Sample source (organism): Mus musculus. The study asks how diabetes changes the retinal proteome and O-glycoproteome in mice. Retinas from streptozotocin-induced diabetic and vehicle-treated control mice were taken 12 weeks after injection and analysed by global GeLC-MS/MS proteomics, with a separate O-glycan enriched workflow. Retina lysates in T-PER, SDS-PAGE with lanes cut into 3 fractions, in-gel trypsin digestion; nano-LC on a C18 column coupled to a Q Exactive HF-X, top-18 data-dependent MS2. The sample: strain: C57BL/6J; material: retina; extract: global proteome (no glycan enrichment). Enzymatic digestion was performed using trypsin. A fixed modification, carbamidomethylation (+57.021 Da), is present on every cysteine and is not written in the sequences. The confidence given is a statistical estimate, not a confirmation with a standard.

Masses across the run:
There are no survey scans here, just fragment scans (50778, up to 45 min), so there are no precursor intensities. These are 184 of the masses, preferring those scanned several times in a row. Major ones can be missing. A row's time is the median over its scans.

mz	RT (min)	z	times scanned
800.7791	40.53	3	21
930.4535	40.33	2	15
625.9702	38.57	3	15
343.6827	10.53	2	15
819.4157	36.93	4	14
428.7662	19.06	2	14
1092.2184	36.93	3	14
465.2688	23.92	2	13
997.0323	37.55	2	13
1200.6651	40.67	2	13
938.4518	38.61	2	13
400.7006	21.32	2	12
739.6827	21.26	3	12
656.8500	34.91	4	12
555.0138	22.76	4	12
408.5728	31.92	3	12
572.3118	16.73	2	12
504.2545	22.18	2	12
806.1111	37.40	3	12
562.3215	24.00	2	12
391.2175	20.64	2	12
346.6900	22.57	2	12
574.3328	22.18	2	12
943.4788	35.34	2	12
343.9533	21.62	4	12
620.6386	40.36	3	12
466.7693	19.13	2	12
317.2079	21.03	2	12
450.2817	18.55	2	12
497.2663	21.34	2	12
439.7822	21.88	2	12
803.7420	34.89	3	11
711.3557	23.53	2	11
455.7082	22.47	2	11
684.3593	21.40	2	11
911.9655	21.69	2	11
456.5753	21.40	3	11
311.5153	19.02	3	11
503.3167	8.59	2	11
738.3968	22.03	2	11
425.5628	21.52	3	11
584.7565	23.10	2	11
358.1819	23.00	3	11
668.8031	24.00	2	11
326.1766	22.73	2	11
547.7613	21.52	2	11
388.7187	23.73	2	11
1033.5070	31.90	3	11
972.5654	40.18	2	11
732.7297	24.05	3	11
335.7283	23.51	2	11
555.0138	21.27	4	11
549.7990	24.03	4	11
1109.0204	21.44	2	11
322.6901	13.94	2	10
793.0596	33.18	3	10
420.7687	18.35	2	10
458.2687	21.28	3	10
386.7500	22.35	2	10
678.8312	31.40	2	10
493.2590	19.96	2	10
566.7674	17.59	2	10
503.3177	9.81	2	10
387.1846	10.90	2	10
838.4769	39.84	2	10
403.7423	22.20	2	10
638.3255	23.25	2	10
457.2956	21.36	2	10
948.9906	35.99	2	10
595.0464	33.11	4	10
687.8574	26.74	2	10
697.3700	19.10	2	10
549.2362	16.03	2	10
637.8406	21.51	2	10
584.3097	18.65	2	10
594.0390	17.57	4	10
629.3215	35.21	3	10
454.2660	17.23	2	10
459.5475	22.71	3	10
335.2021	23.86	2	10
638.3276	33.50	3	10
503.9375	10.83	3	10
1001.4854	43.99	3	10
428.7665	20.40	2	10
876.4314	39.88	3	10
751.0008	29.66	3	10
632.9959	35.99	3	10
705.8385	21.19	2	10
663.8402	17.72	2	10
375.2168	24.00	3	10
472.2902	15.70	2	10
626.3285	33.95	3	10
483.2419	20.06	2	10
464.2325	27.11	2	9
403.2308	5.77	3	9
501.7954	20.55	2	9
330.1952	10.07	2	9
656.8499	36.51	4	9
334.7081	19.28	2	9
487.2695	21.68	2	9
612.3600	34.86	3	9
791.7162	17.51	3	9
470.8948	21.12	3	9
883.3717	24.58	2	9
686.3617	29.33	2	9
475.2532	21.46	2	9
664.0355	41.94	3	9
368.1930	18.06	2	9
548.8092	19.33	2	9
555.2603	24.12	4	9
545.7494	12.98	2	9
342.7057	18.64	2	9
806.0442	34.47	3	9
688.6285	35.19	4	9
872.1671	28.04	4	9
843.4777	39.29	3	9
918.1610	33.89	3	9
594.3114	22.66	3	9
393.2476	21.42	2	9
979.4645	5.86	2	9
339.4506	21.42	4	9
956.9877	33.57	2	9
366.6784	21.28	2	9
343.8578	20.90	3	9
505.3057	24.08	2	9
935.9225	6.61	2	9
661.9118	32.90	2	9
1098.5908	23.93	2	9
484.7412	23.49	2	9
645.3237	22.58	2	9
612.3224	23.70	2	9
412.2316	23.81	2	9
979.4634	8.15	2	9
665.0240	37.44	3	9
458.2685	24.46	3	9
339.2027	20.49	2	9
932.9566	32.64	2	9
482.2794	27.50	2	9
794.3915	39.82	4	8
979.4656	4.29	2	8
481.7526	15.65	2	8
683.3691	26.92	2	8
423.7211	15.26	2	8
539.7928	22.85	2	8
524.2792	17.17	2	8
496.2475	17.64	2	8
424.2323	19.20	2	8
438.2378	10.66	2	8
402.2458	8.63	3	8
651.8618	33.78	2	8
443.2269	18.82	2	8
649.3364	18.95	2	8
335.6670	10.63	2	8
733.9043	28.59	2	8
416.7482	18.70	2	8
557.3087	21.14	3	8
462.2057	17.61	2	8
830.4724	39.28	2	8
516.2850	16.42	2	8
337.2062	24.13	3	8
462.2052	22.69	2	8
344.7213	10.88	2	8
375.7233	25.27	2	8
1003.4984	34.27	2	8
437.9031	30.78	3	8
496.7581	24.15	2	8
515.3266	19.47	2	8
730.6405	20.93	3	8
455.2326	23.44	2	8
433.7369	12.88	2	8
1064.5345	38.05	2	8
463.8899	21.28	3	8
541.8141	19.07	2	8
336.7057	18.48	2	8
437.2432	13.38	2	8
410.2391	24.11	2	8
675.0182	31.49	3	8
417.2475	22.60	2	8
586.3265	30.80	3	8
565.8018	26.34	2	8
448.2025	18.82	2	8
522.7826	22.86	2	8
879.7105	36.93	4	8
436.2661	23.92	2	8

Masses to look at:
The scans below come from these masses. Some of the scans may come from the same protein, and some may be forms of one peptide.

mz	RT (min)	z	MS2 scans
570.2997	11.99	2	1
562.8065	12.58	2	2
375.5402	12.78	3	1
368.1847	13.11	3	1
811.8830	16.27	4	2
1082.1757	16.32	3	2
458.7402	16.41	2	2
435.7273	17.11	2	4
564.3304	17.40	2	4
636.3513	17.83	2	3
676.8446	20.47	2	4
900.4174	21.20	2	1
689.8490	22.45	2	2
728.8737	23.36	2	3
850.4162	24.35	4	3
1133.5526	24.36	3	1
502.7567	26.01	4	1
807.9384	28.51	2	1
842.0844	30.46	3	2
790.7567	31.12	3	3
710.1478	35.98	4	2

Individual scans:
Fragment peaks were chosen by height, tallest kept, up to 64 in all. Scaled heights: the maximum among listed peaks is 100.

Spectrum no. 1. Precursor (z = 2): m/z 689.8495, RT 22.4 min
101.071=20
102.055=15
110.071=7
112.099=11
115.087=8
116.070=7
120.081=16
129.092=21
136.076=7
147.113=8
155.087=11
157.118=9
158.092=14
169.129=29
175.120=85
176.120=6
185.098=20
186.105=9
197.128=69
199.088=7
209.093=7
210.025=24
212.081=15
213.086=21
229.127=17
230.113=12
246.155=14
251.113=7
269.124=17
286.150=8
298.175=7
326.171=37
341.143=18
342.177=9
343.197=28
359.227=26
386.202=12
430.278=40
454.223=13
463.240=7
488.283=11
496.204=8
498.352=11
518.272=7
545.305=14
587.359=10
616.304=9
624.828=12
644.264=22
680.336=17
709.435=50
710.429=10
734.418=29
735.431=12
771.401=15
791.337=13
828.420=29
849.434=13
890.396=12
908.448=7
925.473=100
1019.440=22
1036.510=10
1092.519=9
Labelled peaks: y1 +R at 175.12, y2 +A at 246.16, y4 +AL at 430.28, y5 +D at 545.31, y7 +PE at 771.40, y7 2+ at 386.20, y8 +G at 828.42, y9 +P at 925.47, y9 2+ at 463.24, b2 +[Delta:H(2)C(2)]-LG at 197.13, b3 +E at 326.17, b4 +Q at 454.22, y1-NH3 at 158.09, y2-NH3 at 229.13, y9-NH3 at 908.45, y10-NH3 at 1036.51, a3 at 298.18, internal-PGPED at 496.20, immonium Q at 101.07, immonium E at 102.06
Best candidate: [Delta:H(2)C(2)]-LGEQPGPEDALAR
How sure: fairly confident
Also possible: none close

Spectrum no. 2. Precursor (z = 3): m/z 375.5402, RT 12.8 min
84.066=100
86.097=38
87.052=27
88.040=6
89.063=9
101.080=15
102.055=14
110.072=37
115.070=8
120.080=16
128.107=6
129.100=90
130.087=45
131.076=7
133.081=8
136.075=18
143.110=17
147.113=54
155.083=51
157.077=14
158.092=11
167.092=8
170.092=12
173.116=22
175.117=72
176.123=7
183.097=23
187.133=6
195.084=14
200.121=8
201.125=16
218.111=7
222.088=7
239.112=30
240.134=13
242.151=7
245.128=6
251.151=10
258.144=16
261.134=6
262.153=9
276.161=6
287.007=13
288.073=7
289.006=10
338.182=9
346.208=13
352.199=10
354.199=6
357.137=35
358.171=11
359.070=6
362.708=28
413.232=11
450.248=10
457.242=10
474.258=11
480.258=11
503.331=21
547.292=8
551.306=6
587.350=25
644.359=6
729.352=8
Labelled peaks: y1 +K at 147.11, y3 +AQ at 346.21, y5 +LQ at 587.35, y6 2+ +H at 362.71, y7 2+ +T at 413.23, y1-NH3 at 130.09, y2-NH3 at 258.14, y4-NH3 at 457.24, y6-NH3 2+ at 354.20, a1 at 102.06, internal-VTH at 338.18, internal-THL at 352.20, internal-HLQA at 450.25, internal-THLQ at 480.26, immonium L/I at 86.10, immonium H at 110.07
Best candidate: EAVTHLQAQK
How sure: confident
Also possible: none close

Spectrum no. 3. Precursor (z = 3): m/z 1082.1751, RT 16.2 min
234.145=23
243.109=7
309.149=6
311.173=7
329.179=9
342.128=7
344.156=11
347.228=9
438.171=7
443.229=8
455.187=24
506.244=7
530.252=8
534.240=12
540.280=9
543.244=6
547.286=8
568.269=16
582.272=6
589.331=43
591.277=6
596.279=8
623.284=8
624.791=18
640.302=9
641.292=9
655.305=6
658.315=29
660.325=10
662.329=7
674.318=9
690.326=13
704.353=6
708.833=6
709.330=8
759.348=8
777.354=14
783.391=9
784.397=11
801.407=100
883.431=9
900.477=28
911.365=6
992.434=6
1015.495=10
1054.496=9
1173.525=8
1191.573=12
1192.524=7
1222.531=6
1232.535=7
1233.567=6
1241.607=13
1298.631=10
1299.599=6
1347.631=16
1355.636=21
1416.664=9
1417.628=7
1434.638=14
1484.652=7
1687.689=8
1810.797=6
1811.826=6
Labelled peaks: y2 +SK at 234.15, y3 +I at 347.23, y6 +GGQ at 589.33, y7 +D at 704.35, y8 +P at 801.41, y9 +V at 900.48, y10 +D at 1015.50, y12 +PE at 1241.61, y13 +G at 1298.63, y14 +G at 1355.64, b3 +KAE at 329.18, b5 +GG at 443.23, b6 +S at 530.25, b7 +Q at 658.32, b10 +PGA at 883.43, b13 +GGG at 1054.50, b14 +H at 1191.57, b14 2+ at 596.28, b15 2+ +G at 624.79, b16 +V at 1347.63, b16 2+ at 674.32, y8-H2O at 783.39, y8-NH3 at 784.40, b3-H2O at 311.17, b7-H2O at 640.30, b7-NH3 at 641.29, b14-H2O at 1173.53, b17-H2O at 1416.66, b17-NH3 at 1417.63, b17-H2O 2+ at 708.83, b17-NH3 2+ at 709.33, internal-GGQ at 243.11, internal-PED at 342.13, internal-PDGGQ at 455.19, internal-PDGGQI at 568.27
Best candidate: KAEGGSQPGAGGGHGVSPTQEGGPEDVPDGGQISK
How sure: confident
Also possible: none close

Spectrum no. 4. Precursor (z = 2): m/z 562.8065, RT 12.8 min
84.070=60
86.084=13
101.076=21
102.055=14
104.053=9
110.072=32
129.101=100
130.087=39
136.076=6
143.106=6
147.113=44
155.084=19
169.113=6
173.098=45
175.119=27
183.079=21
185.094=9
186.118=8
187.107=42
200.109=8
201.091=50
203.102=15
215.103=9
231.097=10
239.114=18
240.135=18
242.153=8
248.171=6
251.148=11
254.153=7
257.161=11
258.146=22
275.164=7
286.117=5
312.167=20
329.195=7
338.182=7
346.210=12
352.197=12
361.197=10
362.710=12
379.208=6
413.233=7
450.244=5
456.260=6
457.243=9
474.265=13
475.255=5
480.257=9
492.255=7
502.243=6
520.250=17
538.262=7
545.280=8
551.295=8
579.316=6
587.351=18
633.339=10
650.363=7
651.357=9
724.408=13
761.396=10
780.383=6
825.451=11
The same neutral mass as scan 2, at another charge and at about the same time. Recurring here: scan 2's y1, y3, y5, y6 2+ and y7 2+.
Labelled peaks: y1 +K at 147.11, y3 +AQ at 346.21, y4 +Q at 474.27, y5 +L at 587.35, y6 +H at 724.41, y6 2+ at 362.71, y7 +T at 825.45, y7 2+ at 413.23, b5 at 538.26, b6 +L at 651.36, y1-H2O at 129.10, y1-NH3 at 130.09, y2-H2O at 257.16, y2-NH3 at 258.15, y4-NH3 at 457.24, b2-H2O at 183.08, b5-H2O at 520.25, b6-H2O at 633.34, b7-H2O at 761.40, a1 at 102.06, internal-VTH at 338.18, internal-THL at 352.20, internal-HLQ at 379.21, internal-HLQA at 450.24, internal-THLQ at 480.26, immonium H at 110.07
Best candidate: EAVTHLQAQK
How sure: confident
Also possible: none close

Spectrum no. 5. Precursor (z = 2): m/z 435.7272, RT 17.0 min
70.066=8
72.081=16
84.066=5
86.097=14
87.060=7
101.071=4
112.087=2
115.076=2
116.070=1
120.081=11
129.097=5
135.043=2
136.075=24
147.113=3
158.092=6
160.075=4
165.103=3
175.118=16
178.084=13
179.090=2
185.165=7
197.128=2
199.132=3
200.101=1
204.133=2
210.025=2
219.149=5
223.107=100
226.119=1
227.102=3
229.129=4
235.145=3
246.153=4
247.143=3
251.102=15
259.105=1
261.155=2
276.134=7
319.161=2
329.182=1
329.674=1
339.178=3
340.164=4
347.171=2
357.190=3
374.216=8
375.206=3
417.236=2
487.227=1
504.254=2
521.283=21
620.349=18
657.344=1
Labelled peaks: y1 +R at 175.12, y2 +A at 246.15, y3 +Q at 374.22, y4 +F at 521.28, y5 +V at 620.35, b2 +SY at 251.10, y1-NH3 at 158.09, y2-NH3 at 229.13, y3-NH3 at 357.19, y4-NH3 at 504.25, a2 at 223.11, internal-QA at 200.10, internal-VF-CO at 219.15, internal-VF at 247.14, internal-FQ at 276.13, internal-FQA at 347.17, immonium V at 72.08, immonium Q at 101.07, immonium R-NH3 at 112.09, immonium F at 120.08, immonium Y at 136.08
Best candidate: SYVFQAR
How sure: confident
Also possible: none close

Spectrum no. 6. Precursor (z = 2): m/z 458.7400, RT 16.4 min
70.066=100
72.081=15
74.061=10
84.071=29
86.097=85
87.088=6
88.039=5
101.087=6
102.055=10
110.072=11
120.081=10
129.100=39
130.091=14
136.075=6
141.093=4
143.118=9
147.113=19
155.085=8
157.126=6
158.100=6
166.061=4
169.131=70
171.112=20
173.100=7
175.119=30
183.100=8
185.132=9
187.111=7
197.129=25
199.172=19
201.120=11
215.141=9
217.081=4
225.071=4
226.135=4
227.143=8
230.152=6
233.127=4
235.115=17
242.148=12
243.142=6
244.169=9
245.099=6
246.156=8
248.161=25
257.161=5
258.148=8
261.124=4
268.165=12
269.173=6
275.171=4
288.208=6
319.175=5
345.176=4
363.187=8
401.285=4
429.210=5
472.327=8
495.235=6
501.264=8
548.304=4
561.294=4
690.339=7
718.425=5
Labelled peaks: y1 +R at 175.12, y2 +L at 288.21, y3 +L at 401.29, y4 +A at 472.33, a1 at 102.06, immonium L/I at 86.10, immonium D at 88.04
Best candidate: EADEALLR
How sure: confident
Also possible: none close

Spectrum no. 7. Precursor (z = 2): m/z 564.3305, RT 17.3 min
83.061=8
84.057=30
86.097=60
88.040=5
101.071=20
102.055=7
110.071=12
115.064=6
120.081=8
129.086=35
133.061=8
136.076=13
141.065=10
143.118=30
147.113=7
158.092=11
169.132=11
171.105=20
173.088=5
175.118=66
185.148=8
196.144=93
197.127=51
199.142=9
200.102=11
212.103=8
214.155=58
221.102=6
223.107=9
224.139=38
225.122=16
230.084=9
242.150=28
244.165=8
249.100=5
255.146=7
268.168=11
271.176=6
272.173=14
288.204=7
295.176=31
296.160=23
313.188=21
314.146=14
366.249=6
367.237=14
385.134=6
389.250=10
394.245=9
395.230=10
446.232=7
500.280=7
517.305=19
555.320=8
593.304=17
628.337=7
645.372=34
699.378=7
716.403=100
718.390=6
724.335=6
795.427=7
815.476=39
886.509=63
Labelled peaks: y1 +R at 175.12, y2 +L at 288.20, y3 +T at 389.25, y4 +Q at 517.31, y5 +Q at 645.37, y6 +A at 716.40, y7 +V at 815.48, y8 +A at 886.51, b2 +QL at 242.15, b3 +A at 313.19, y1-NH3 at 158.09, y2-NH3 at 271.18, y4-NH3 at 500.28, y5-NH3 at 628.34, y6-NH3 at 699.38, b2-H2O at 224.14, b2-NH3 at 225.12, b3-H2O at 295.18, b3-NH3 at 296.16, b4-H2O at 394.25, b4-NH3 at 395.23, a1 at 101.07, a2 at 214.16, parent-H2O 2+ at 555.32, internal-AQ at 200.10, immonium L/I at 86.10
Best candidate: QLAVAQQTLR
How sure: confident
Also possible: none close

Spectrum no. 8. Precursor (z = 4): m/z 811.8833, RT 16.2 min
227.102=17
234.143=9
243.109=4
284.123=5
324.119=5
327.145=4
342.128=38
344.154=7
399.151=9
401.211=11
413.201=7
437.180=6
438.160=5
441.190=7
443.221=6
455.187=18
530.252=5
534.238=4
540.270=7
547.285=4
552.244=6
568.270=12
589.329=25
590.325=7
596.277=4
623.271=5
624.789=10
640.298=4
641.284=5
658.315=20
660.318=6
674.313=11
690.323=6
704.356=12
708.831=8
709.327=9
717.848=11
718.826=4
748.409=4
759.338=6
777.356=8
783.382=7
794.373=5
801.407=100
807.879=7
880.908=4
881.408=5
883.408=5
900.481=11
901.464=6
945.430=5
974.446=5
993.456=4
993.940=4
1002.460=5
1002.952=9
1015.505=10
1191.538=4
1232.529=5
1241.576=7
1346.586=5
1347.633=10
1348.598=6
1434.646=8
The same neutral mass as scan 3, in a different charge state and at about the same time. Shared peaks include scan 3's b16, b16 2+, y2, y6, y7, y8, y9 and y10.
Labelled peaks: y2 +SK at 234.14, y6 at 589.33, y7 +D at 704.36, y8 +P at 801.41, y8 2+ at 401.21, y9 +V at 900.48, y10 +D at 1015.51, y12 +PE at 1241.58, b5 at 443.22, b6 +S at 530.25, b7 +Q at 658.32, b14 at 1191.54, b14 2+ at 596.28, b15 2+ +G at 624.79, b16 +V at 1347.63, b16 2+ at 674.31, b17 +S at 1434.65, b17 2+ at 717.85, b20 2+ +PTQ at 880.91, b21 2+ +E at 945.43, b23 2+ +GG at 1002.46, b7-H2O at 640.30, b7-NH3 at 641.28, b9-H2O at 794.37, b17-H2O 2+ at 708.83, b17-NH3 2+ at 709.33, b19-H2O 2+ at 807.88, b23-H2O 2+ at 993.46, b23-NH3 2+ at 993.94, b30-NH3 2+ at 1348.60, internal-PE at 227.10, internal-GGQ at 243.11, internal-GPE at 284.12, internal-PED-H2O at 324.12, internal-PED at 342.13, internal-GPED at 399.15, internal-PDGGQ at 455.19, internal-PDGGQI at 568.27, b20 2+ iso1 at 881.41
Best candidate: KAEGGSQPGAGGGHGVSPTQEGGPEDVPDGGQISK
How sure: fairly confident
Also possible: none close

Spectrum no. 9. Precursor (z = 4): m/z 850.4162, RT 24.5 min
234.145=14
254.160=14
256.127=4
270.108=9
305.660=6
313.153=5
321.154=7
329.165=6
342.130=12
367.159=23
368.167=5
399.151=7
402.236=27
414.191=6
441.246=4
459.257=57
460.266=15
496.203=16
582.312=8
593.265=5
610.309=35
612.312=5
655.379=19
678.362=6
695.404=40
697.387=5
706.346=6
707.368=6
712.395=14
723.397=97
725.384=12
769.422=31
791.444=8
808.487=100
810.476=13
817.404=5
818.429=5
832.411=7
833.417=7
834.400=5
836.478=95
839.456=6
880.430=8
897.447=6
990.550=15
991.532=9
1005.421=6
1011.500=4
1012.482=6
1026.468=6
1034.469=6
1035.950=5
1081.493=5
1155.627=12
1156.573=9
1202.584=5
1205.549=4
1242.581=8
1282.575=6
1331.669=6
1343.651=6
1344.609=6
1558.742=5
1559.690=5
Labelled peaks: y2 +SK at 234.15, y4 +PA at 402.24, y5 +G at 459.26, y7 +PV at 655.38, y8 +G at 712.40, y9 +G at 769.42, y15 at 1343.65, y17 +SQ at 1558.74, y22 2+ at 1034.47, b2 +RP at 254.16, b3 +C at 414.19, b4 2+ +P at 256.13, b5 +V at 610.31, b5 2+ at 305.66, b6 +I at 723.40, b7 +I at 836.48, b9 +PG at 990.55, b12 +PDE at 1331.67, y5-H2O at 441.25, b13-NH3 2+ at 706.35, b24-H2O 2+ at 1242.58, a6 at 695.40, a7 at 808.49, internal-GPD at 270.11, internal-GPAS at 313.15, internal-PDE at 342.13, internal-PGPD at 367.16, internal-GPDE at 399.15, internal-PGPDE at 496.20
Best candidate: RPCPVIIPGPDEPSTSHSQTSGSNQGGPVGPASK
How sure: fairly confident
Also possible: none close

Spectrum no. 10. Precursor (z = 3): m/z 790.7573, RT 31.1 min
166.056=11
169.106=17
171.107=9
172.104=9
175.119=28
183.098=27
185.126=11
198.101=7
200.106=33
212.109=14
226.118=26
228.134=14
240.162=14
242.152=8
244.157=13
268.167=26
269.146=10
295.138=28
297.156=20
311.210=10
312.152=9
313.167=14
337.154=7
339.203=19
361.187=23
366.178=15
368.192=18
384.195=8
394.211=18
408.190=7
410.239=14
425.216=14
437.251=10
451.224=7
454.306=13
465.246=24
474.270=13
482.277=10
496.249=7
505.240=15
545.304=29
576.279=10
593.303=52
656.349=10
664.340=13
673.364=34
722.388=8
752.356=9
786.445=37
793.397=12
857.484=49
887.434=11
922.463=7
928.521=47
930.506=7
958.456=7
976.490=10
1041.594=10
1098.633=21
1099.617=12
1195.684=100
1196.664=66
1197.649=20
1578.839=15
Labelled peaks: y1 +R at 175.12, y3 +GE at 361.19, y4 +L at 474.27, y5 +A at 545.30, y6 +Q at 673.36, y7 +L at 786.45, y8 +A at 857.48, y9 +A at 928.52, y10 +L at 1041.59, y11 +G at 1098.63, y12 +P at 1195.68, y17 at 1578.84, b2 +AQ at 200.11, b3 +P at 297.16, b4 +A at 368.19, b5 +G at 425.22, b7 +PA at 593.30, b8 +A at 664.34, b5-NH3 at 408.19, b6-NH3 at 505.24, b7-NH3 at 576.28, internal-QP at 226.12, internal-LQ at 242.15, internal-PGL at 268.17, internal-APGL at 339.20, internal-PAGPA at 394.21, internal-PGLAA at 410.24, internal-PAAQP at 465.25
Best candidate: AQPAGPAAQPGGTAPGLAALQALGER
How sure: confident
Also possible: none close

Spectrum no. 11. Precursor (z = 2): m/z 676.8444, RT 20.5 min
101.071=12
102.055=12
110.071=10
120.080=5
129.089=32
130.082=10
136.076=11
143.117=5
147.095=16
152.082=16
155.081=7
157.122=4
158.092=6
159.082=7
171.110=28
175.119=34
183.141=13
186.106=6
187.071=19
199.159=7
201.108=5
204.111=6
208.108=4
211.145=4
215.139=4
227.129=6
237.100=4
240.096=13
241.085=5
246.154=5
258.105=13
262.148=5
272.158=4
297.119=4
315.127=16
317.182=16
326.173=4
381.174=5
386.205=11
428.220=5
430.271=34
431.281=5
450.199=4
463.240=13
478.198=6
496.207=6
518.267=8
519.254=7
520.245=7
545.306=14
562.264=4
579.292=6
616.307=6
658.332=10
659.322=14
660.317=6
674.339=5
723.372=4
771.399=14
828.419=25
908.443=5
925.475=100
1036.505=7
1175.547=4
Relative to scan 1, the neutral mass is about 26.01 Da lighter. The peaks in common include that scan's y2, y4, y5, y7, y7 2+, y8, y9 and y9 2+. Shifted by that mass: scan 1's b4 to 428.22.
Labelled peaks: y1 +R at 175.12, y2 +A at 246.15, y4 +AL at 430.27, y5 +D at 545.31, y6 +E at 674.34, y7 +P at 771.40, y7 2+ at 386.21, y8 +G at 828.42, y9 +P at 925.48, y9 2+ at 463.24, b2 +LG at 171.11, b4 +EQ at 428.22, y1-NH3 at 158.09, y9-NH3 at 908.44, y10-NH3 at 1036.51, y10-H2O 2+ at 518.27, a2 at 143.12, a3 at 272.16, internal-PG at 155.08, internal-GE at 187.07, internal-GEQ-H2O at 297.12, internal-GEQ at 315.13, internal-PGPE at 381.17, internal-PGPED at 496.21, immonium Q at 101.07, immonium E at 102.06
Best candidate: LGEQPGPEDALAR
How sure: confident
Also possible: none close

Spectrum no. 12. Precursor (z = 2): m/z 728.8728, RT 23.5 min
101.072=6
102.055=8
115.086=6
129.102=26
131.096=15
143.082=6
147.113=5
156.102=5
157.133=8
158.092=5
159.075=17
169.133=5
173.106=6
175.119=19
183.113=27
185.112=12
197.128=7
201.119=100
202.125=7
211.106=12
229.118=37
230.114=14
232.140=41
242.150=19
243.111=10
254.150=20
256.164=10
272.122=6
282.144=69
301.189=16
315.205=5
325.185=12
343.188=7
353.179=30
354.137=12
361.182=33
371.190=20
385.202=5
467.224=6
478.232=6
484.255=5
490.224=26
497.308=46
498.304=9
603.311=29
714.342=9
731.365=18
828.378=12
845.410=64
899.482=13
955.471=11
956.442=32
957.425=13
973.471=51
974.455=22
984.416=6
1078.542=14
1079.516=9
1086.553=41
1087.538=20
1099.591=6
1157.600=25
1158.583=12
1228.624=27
Labelled peaks: y1 +R at 175.12, y2 +G at 232.14, y3 +E at 361.18, y4 +E at 490.22, y5 +L at 603.31, y6 +Q at 731.37, y7 +N at 845.41, y8 +Q at 973.47, y9 +L at 1086.55, y11 +AA at 1228.62, b2 +EV at 229.12, b4 +AA at 371.19, y1-NH3 at 158.09, y6-NH3 at 714.34, y7-NH3 at 828.38, y8-NH3 at 956.44, y8-H2O 2+ at 478.23, b2-H2O at 211.11, b3-H2O at 282.14, b4-H2O at 353.18, b10-H2O at 1078.54, a1 at 102.06, internal-AA-CO at 115.09, internal-AA at 143.08, internal-LQ at 242.15, internal-QN at 243.11, internal-AAL at 256.16, immonium Q at 101.07
Best candidate: EVAALQNQLEEGR
How sure: confident
Also possible: none close

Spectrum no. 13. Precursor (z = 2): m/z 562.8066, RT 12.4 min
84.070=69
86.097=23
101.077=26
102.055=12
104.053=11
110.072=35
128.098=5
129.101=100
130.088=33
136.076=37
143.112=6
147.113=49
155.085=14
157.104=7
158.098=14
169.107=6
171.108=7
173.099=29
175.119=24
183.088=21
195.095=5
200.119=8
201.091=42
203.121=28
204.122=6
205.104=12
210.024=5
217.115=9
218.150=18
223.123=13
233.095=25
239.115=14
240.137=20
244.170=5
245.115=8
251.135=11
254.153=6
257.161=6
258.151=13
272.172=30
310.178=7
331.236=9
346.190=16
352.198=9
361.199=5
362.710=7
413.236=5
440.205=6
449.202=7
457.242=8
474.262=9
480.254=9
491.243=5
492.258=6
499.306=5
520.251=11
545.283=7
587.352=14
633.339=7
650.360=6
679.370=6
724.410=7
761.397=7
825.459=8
The same neutral mass as scan 2, in a different charge state and at about the same time. The peaks in common include scan 2's y1, y5, y6 2+ and y7 2+.
Labelled peaks: y1 +K at 147.11, y4 +QAQ at 474.26, y5 +L at 587.35, y6 +H at 724.41, y6 2+ at 362.71, y7 +T at 825.46, y7 2+ at 413.24, y1-H2O at 129.10, y1-NH3 at 130.09, y2-H2O at 257.16, y4-NH3 at 457.24, b5-H2O at 520.25, b6-H2O at 633.34, b7-H2O at 761.40, a1 at 102.06, internal-THL at 352.20, internal-THLQ at 480.25, immonium L/I at 86.10, immonium H at 110.07
Best candidate: EAVTHLQAQK
How sure: confident
Also possible: none close

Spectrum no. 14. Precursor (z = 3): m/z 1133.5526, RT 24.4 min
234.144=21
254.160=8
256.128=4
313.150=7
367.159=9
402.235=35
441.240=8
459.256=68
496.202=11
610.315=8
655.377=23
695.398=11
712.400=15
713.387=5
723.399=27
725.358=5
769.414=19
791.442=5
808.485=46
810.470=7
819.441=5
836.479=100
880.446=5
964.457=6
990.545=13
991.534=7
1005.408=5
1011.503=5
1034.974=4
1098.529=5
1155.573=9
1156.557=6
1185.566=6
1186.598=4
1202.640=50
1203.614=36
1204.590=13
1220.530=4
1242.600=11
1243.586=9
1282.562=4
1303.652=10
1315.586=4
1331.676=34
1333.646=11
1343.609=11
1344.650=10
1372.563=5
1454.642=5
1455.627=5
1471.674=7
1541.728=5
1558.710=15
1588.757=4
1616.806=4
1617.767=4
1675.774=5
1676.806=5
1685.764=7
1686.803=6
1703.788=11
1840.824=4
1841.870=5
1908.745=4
Same neutral mass as scan 9, in a different charge state and at about the same time. The peaks in common include that scan's b9, b12, y2, y4, y5, y7, y8 and y9.
Labelled peaks: y2 +SK at 234.14, y4 +PA at 402.24, y5 +G at 459.26, y7 +PV at 655.38, y8 +G at 712.40, y9 +G at 769.41, y11 +NQ at 1011.50, y13 +GS at 1155.57, y14 +S at 1242.60, b2 +RP at 254.16, b4 2+ +CP at 256.13, b5 +V at 610.32, b6 +I at 723.40, b7 +I at 836.48, b9 +PG at 990.55, b11 +PD at 1202.64, b12 +E at 1331.68, b15 +PST at 1616.81, b18 2+ +SHS at 964.46, y5-H2O at 441.24, y10-NH3 at 880.45, y17-NH3 at 1541.73, b7-NH3 at 819.44, b16-NH3 at 1686.80, b23-H2O 2+ at 1185.57, b33-H2O 2+ at 1617.77, a6 at 695.40, a7 at 808.49, internal-GPAS at 313.15, internal-PGPD at 367.16, internal-PGPDE at 496.20
Best candidate: RPCPVIIPGPDEPSTSHSQTSGSNQGGPVGPASK
How sure: confident
Also possible: none close

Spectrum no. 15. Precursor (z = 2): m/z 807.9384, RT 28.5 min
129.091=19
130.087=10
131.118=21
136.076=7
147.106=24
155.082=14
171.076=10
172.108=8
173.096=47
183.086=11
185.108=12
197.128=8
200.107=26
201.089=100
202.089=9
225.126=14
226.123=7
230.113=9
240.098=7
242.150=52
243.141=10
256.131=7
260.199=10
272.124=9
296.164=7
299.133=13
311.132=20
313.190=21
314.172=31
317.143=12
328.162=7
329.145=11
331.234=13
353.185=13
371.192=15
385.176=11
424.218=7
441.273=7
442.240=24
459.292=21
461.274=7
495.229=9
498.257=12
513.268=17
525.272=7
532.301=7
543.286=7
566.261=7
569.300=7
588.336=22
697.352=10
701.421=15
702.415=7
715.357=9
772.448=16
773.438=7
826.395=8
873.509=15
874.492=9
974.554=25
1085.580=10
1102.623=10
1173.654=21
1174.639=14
Labelled peaks: y2 +IK at 260.20, y3 +A at 331.23, y4 +Q at 459.29, y5 +E at 588.34, y6 +L at 701.42, y7 +A at 772.45, y8 +T at 873.51, y9 +T at 974.55, y10 +Q at 1102.62, y11 +A at 1173.65, b2 +AE at 201.09, b3 +L at 314.17, b5 +QA at 513.27, y1-NH3 at 130.09, y10-NH3 at 1085.58, b3-H2O at 296.16, b4-H2O at 424.22, b8-NH3 at 826.40, internal-LQA at 313.19, internal-QAQ at 328.16, internal-EQA at 329.15, internal-ELQ-H2O at 353.19, internal-ELQ at 371.19
Best candidate: AELQAQTTALEQAIK
How sure: confident
Also possible: none close

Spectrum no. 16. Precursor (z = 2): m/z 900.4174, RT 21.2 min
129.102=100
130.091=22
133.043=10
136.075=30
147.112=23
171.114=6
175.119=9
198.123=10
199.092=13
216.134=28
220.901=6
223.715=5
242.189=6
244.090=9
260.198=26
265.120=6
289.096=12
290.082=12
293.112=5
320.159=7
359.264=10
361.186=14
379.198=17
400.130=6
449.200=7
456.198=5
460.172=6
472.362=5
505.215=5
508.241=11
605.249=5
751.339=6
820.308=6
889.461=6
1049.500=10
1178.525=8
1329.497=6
Labelled peaks: y1 +K at 147.11, y2 +L at 260.20, y3 +V at 359.26, y8 at 1049.50, b2 +SK at 216.13, b3 +Y at 379.20, b4 +E at 508.24, b6 +NE at 751.34, y1-H2O at 129.10, b2-H2O at 198.12, b3-H2O at 361.19, b5-NH3 at 605.25, immonium C(cam) at 133.04, immonium Y at 136.08
Best candidate: SKYENECECQLVLK
How sure: confident
Also possible: none close

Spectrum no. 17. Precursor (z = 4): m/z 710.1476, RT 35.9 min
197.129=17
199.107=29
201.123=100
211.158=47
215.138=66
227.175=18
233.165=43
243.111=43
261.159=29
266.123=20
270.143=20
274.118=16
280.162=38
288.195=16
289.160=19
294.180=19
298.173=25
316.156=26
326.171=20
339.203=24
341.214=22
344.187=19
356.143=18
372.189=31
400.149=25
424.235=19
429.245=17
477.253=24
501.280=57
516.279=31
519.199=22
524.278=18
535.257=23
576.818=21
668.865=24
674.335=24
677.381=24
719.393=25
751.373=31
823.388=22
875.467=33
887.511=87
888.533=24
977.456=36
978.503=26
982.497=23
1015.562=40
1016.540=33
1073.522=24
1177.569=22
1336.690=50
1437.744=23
Labelled peaks: y7 at 677.38, y9 +PL at 887.51, y11 +GA at 1015.56, y12 2+ +H at 576.82, y14 2+ +PS at 668.87, y15 +T at 1437.74, y15 2+ at 719.39, b2 +LS at 201.12, b3-H2O at 270.14, b5-H2O at 516.28, internal-HGA at 266.12, internal-PIS-H2O at 280.16, internal-PIS at 298.17, internal-GAPL at 339.20
Best candidate: LSSVFIETPISLITPSHGAPLSLGSSVK
How sure: fairly confident
Also possible: none close

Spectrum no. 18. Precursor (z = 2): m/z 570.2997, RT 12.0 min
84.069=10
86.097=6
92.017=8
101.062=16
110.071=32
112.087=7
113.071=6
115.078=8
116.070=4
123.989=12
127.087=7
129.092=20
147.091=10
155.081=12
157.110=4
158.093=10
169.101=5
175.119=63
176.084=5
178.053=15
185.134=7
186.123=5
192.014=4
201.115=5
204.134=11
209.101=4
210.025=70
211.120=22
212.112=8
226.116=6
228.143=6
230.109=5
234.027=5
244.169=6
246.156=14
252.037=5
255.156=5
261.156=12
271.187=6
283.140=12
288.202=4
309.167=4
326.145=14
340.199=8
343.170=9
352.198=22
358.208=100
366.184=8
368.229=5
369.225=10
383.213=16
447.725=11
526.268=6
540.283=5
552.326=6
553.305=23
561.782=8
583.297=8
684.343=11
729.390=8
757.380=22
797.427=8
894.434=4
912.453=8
Labelled peaks: y1 +R at 175.12, y2 +A at 246.16, y3 +H at 383.21, y5 +AE at 583.30, y6 +T at 684.34, y7 +L at 797.43, y8 +D at 912.45, b2 +AR at 228.14, b3 +D at 343.17, b7 at 757.38, b8 +H at 894.43, b8 2+ at 447.73, y1-H2O at 157.11, y1-NH3 at 158.09, y3-NH3 at 366.18, y5-H2O 2+ at 283.14, y9-NH3 2+ at 526.27, b2-NH3 at 211.12, b3-NH3 at 326.15, b5-NH3 at 540.28, a7 at 729.39, parent-NH3 2+ at 561.78, immonium L/I at 86.10, immonium H at 110.07, immonium R-NH3 at 112.09
Best candidate: ARDLTAEHAR
How sure: confident
Also possible: none close

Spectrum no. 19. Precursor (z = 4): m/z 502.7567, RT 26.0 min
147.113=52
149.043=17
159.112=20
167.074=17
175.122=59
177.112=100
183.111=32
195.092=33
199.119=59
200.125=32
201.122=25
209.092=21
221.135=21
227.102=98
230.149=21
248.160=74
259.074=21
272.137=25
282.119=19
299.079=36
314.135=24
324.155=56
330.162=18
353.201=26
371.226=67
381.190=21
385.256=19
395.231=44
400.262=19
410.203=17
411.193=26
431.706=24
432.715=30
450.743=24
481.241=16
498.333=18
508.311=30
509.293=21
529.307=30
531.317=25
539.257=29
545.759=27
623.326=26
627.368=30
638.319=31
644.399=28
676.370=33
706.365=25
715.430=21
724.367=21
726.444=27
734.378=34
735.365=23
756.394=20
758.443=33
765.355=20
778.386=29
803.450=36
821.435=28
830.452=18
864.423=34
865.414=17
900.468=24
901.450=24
Labelled peaks: y1 +K at 147.11, y2 +T at 248.16, y3 +F at 395.23, y4 +L at 508.31, y7 +PTD at 821.44, b4 at 381.19, b5 +K at 509.29, b6 +E at 638.32, b7 +P at 735.37, b8 +E at 864.42, b8 2+ at 432.72, b9 2+ +P at 481.24, b10 2+ +E at 545.76, y2-H2O at 230.15, y6-H2O at 706.37, y8-H2O at 900.47, y8-NH3 at 901.45, y8-H2O 2+ at 450.74, a2 at 159.11, internal-SGH at 282.12, internal-PTD at 314.14, internal-PEP at 324.16
Best candidate: VSGHKEPEPEPPTDLFTK
How sure: confident
Also possible: none close

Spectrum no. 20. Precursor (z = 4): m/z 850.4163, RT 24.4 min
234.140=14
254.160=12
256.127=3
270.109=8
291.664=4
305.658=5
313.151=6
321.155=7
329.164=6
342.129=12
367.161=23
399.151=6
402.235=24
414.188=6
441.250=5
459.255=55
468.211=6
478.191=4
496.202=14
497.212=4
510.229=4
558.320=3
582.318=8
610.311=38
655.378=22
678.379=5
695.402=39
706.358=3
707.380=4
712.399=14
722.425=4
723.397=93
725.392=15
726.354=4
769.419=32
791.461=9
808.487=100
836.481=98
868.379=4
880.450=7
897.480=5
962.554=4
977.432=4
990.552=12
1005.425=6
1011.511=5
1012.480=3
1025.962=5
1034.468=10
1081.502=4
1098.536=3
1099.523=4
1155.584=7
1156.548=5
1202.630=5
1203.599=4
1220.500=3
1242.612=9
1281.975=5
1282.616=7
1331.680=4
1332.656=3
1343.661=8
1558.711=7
The same neutral mass as scan 14, at another charge and at about the same time. The peaks in common include that scan's y4, y5, y7, y8, y9, y11, y13 and y14.
Labelled peaks: y2 +SK at 234.14, y4 +PA at 402.24, y5 +G at 459.26, y6 +V at 558.32, y7 +P at 655.38, y8 +G at 712.40, y9 +G at 769.42, y10 +Q at 897.48, y11 +N at 1011.51, y12 +S at 1098.54, y13 +G at 1155.58, y14 +S at 1242.61, y15 +T at 1343.66, y22 2+ at 1034.47, y33 3+ at 1081.50, b2 +RP at 254.16, b3 +C at 414.19, b4 2+ +P at 256.13, b5 +V at 610.31, b5 2+ at 305.66, b6 +I at 723.40, b7 +I at 836.48, b9 +PG at 990.55, b11 +PD at 1202.63, b12 +E at 1331.68, y5-H2O at 441.25, y10-NH3 at 880.45, y21-NH3 2+ at 977.43, y22-NH3 2+ at 1025.96, b6-NH3 at 706.36, a5 at 582.32, a6 at 695.40, a7 at 808.49, a9 at 962.55, internal-GPD at 270.11, internal-GPAS at 313.15, internal-PDE at 342.13, internal-PGPD at 367.16, internal-GPDE at 399.15, internal-PGPDE at 496.20, internal-PSTSH at 510.23
Best candidate: RPCPVIIPGPDEPSTSHSQTSGSNQGGPVGPASK
How sure: confident
Also possible: none close

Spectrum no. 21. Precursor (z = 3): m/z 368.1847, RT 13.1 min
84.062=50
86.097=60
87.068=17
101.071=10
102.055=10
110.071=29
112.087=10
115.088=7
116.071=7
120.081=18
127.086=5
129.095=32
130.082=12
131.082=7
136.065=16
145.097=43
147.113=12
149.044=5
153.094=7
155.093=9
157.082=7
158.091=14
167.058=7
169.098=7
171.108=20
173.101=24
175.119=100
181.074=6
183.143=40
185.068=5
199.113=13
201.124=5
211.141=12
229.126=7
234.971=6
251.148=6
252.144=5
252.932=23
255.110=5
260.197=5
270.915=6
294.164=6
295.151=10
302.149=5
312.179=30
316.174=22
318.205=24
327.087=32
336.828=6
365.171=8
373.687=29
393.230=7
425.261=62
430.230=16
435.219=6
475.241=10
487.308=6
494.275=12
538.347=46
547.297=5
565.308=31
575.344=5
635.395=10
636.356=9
Labelled peaks: y1 +R at 175.12, y2 +H at 312.18, y3 +Y at 475.24, y4 2+ +R at 316.17, y5 2+ +D at 373.69, y6 2+ +L at 430.23, y1-NH3 at 158.09, y2-NH3 at 295.15, y5-NH3 2+ at 365.17, immonium L/I at 86.10, immonium E at 102.06, immonium H at 110.07, immonium R-NH3 at 112.09
Best candidate: NELDRYHR
How sure: confident
Also possible: none close

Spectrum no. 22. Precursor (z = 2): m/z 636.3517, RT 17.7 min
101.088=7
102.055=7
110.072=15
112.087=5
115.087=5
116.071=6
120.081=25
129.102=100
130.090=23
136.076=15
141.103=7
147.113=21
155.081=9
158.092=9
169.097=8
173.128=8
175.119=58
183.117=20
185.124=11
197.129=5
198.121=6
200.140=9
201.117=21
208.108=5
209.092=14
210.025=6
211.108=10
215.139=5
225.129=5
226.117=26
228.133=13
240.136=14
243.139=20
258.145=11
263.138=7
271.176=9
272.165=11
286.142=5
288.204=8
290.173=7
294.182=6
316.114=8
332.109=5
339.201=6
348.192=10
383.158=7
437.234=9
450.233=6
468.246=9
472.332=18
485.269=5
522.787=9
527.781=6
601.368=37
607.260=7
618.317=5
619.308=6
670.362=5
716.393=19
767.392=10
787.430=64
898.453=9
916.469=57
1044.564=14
Against scan 6, the neutral mass is about 355.22 Da heavier. The peaks in common include scan 6's y1, y2 and y4.
Labelled peaks: y1 +R at 175.12, y2 +L at 288.20, y4 +AL at 472.33, y5 +E at 601.37, y6 +D at 716.39, y7 +A at 787.43, y8 +E at 916.47, y9 +K at 1044.56, y9 2+ at 522.79, b2 +LN at 228.13, b4 +KE at 485.27, y1-NH3 at 158.09, y2-NH3 at 271.18, y8-H2O at 898.45, y8-NH3 2+ at 450.23, b2-NH3 at 211.11, b3-NH3 at 339.20, b4-NH3 at 468.25, a2 at 200.14, internal-KE-H2O at 240.14, internal-KE at 258.15, internal-EAD at 316.11, immonium E at 102.06, immonium R-NH3 at 112.09
Best candidate: LNKEADEALLR
How sure: confident
Also possible: none close

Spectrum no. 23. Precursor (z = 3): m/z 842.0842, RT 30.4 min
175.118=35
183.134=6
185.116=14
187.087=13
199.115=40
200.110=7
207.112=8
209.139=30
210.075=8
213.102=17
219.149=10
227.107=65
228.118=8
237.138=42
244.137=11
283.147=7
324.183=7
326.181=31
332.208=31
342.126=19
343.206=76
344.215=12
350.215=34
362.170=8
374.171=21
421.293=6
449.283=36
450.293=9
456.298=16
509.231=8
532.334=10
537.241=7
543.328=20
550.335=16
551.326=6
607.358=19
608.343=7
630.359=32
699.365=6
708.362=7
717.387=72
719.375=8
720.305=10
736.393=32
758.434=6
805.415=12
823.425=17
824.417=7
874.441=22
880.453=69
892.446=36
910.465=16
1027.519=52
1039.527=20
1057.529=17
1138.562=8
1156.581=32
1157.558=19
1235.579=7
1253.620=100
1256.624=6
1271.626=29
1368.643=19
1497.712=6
Labelled peaks: y1 +R at 175.12, y3 +PA at 343.21, y4 +I at 456.30, y5 +S at 543.33, y6 +S at 630.36, y7 +S at 717.39, y8 +Y at 880.45, y9 +F at 1027.52, y11 +PE at 1253.62, y12 +D at 1368.64, b2 +HV at 237.14, b3 +L at 350.22, b4 +V at 449.28, b5 +T at 550.34, b6 +G at 607.36, b7 +E at 736.39, b8 +S at 823.43, b9 +S at 910.47, b10 +F at 1057.53, b11 +V at 1156.58, b12 +D at 1271.63, b14 +PE at 1497.71, y3-NH3 at 326.18, y7-H2O at 699.37, y10-H2O at 1138.56, b3-H2O at 332.21, b5-H2O at 532.33, b8-H2O at 805.42, b9-H2O at 892.45, b10-H2O at 1039.53, a2 at 209.14, a4 at 421.29, internal-FVD at 362.17, internal-PEF at 374.17
Best candidate: HVLVTGESSFVDPEFYSSSIPAR
How sure: confident
Also possible: none close

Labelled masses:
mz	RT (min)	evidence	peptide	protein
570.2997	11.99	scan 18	ARDLTAEHAR	Bfsp1
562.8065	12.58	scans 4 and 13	EAVTHLQAQK	Bfsp1
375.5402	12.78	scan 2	EAVTHLQAQK	Bfsp1
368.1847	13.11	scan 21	NELDRYHR	Bfsp1
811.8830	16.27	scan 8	KAEGGSQPGAGGGHGVSPTQEGGPEDVPDGGQISK	Bfsp1
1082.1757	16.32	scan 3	KAEGGSQPGAGGGHGVSPTQEGGPEDVPDGGQISK	Bfsp1
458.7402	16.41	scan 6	EADEALLR	Bfsp1
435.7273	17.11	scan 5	SYVFQAR	Bfsp1
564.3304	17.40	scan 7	QLAVAQQTLR	Bfsp1
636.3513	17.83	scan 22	LNKEADEALLR	Bfsp1
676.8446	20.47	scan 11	LGEQPGPEDALAR	Bfsp1
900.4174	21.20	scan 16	SKYENECECQLVLK	Bfsp1
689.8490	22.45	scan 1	[Delta:H(2)C(2)]-LGEQPGPEDALAR	Bfsp1
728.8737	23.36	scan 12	EVAALQNQLEEGR	Bfsp1
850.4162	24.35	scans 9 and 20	RPCPVIIPGPDEPSTSHSQTSGSNQGGPVGPASK	Bfsp1
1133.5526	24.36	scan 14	RPCPVIIPGPDEPSTSHSQTSGSNQGGPVGPASK	Bfsp1
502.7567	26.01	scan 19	VSGHKEPEPEPPTDLFTK	Bfsp1
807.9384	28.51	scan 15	AELQAQTTALEQAIK	Bfsp1
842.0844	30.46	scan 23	HVLVTGESSFVDPEFYSSSIPAR	Bfsp1
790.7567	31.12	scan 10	AQPAGPAAQPGGTAPGLAALQALGER	Bfsp1
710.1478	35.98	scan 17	LSSVFIETPISLITPSHGAPLSLGSSVK	Bfsp1

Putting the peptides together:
- Scans 1, 2, 3, 4, 5, 6, 7, 8, 9, 10, 11, 12, 13, 14, 15, 16, 17, 18, 19, 20, 21, 22 and 23: 17 peptides of Filensin (Bfsp1, A2AMT1). These scans cover residues 5-11, 18-43, 71-83, 92-101, 118-131, 137-147, 215-252, 292-309, 318-345, 403-437, 450-467, 470-492 and 571-604 of its 669 residues.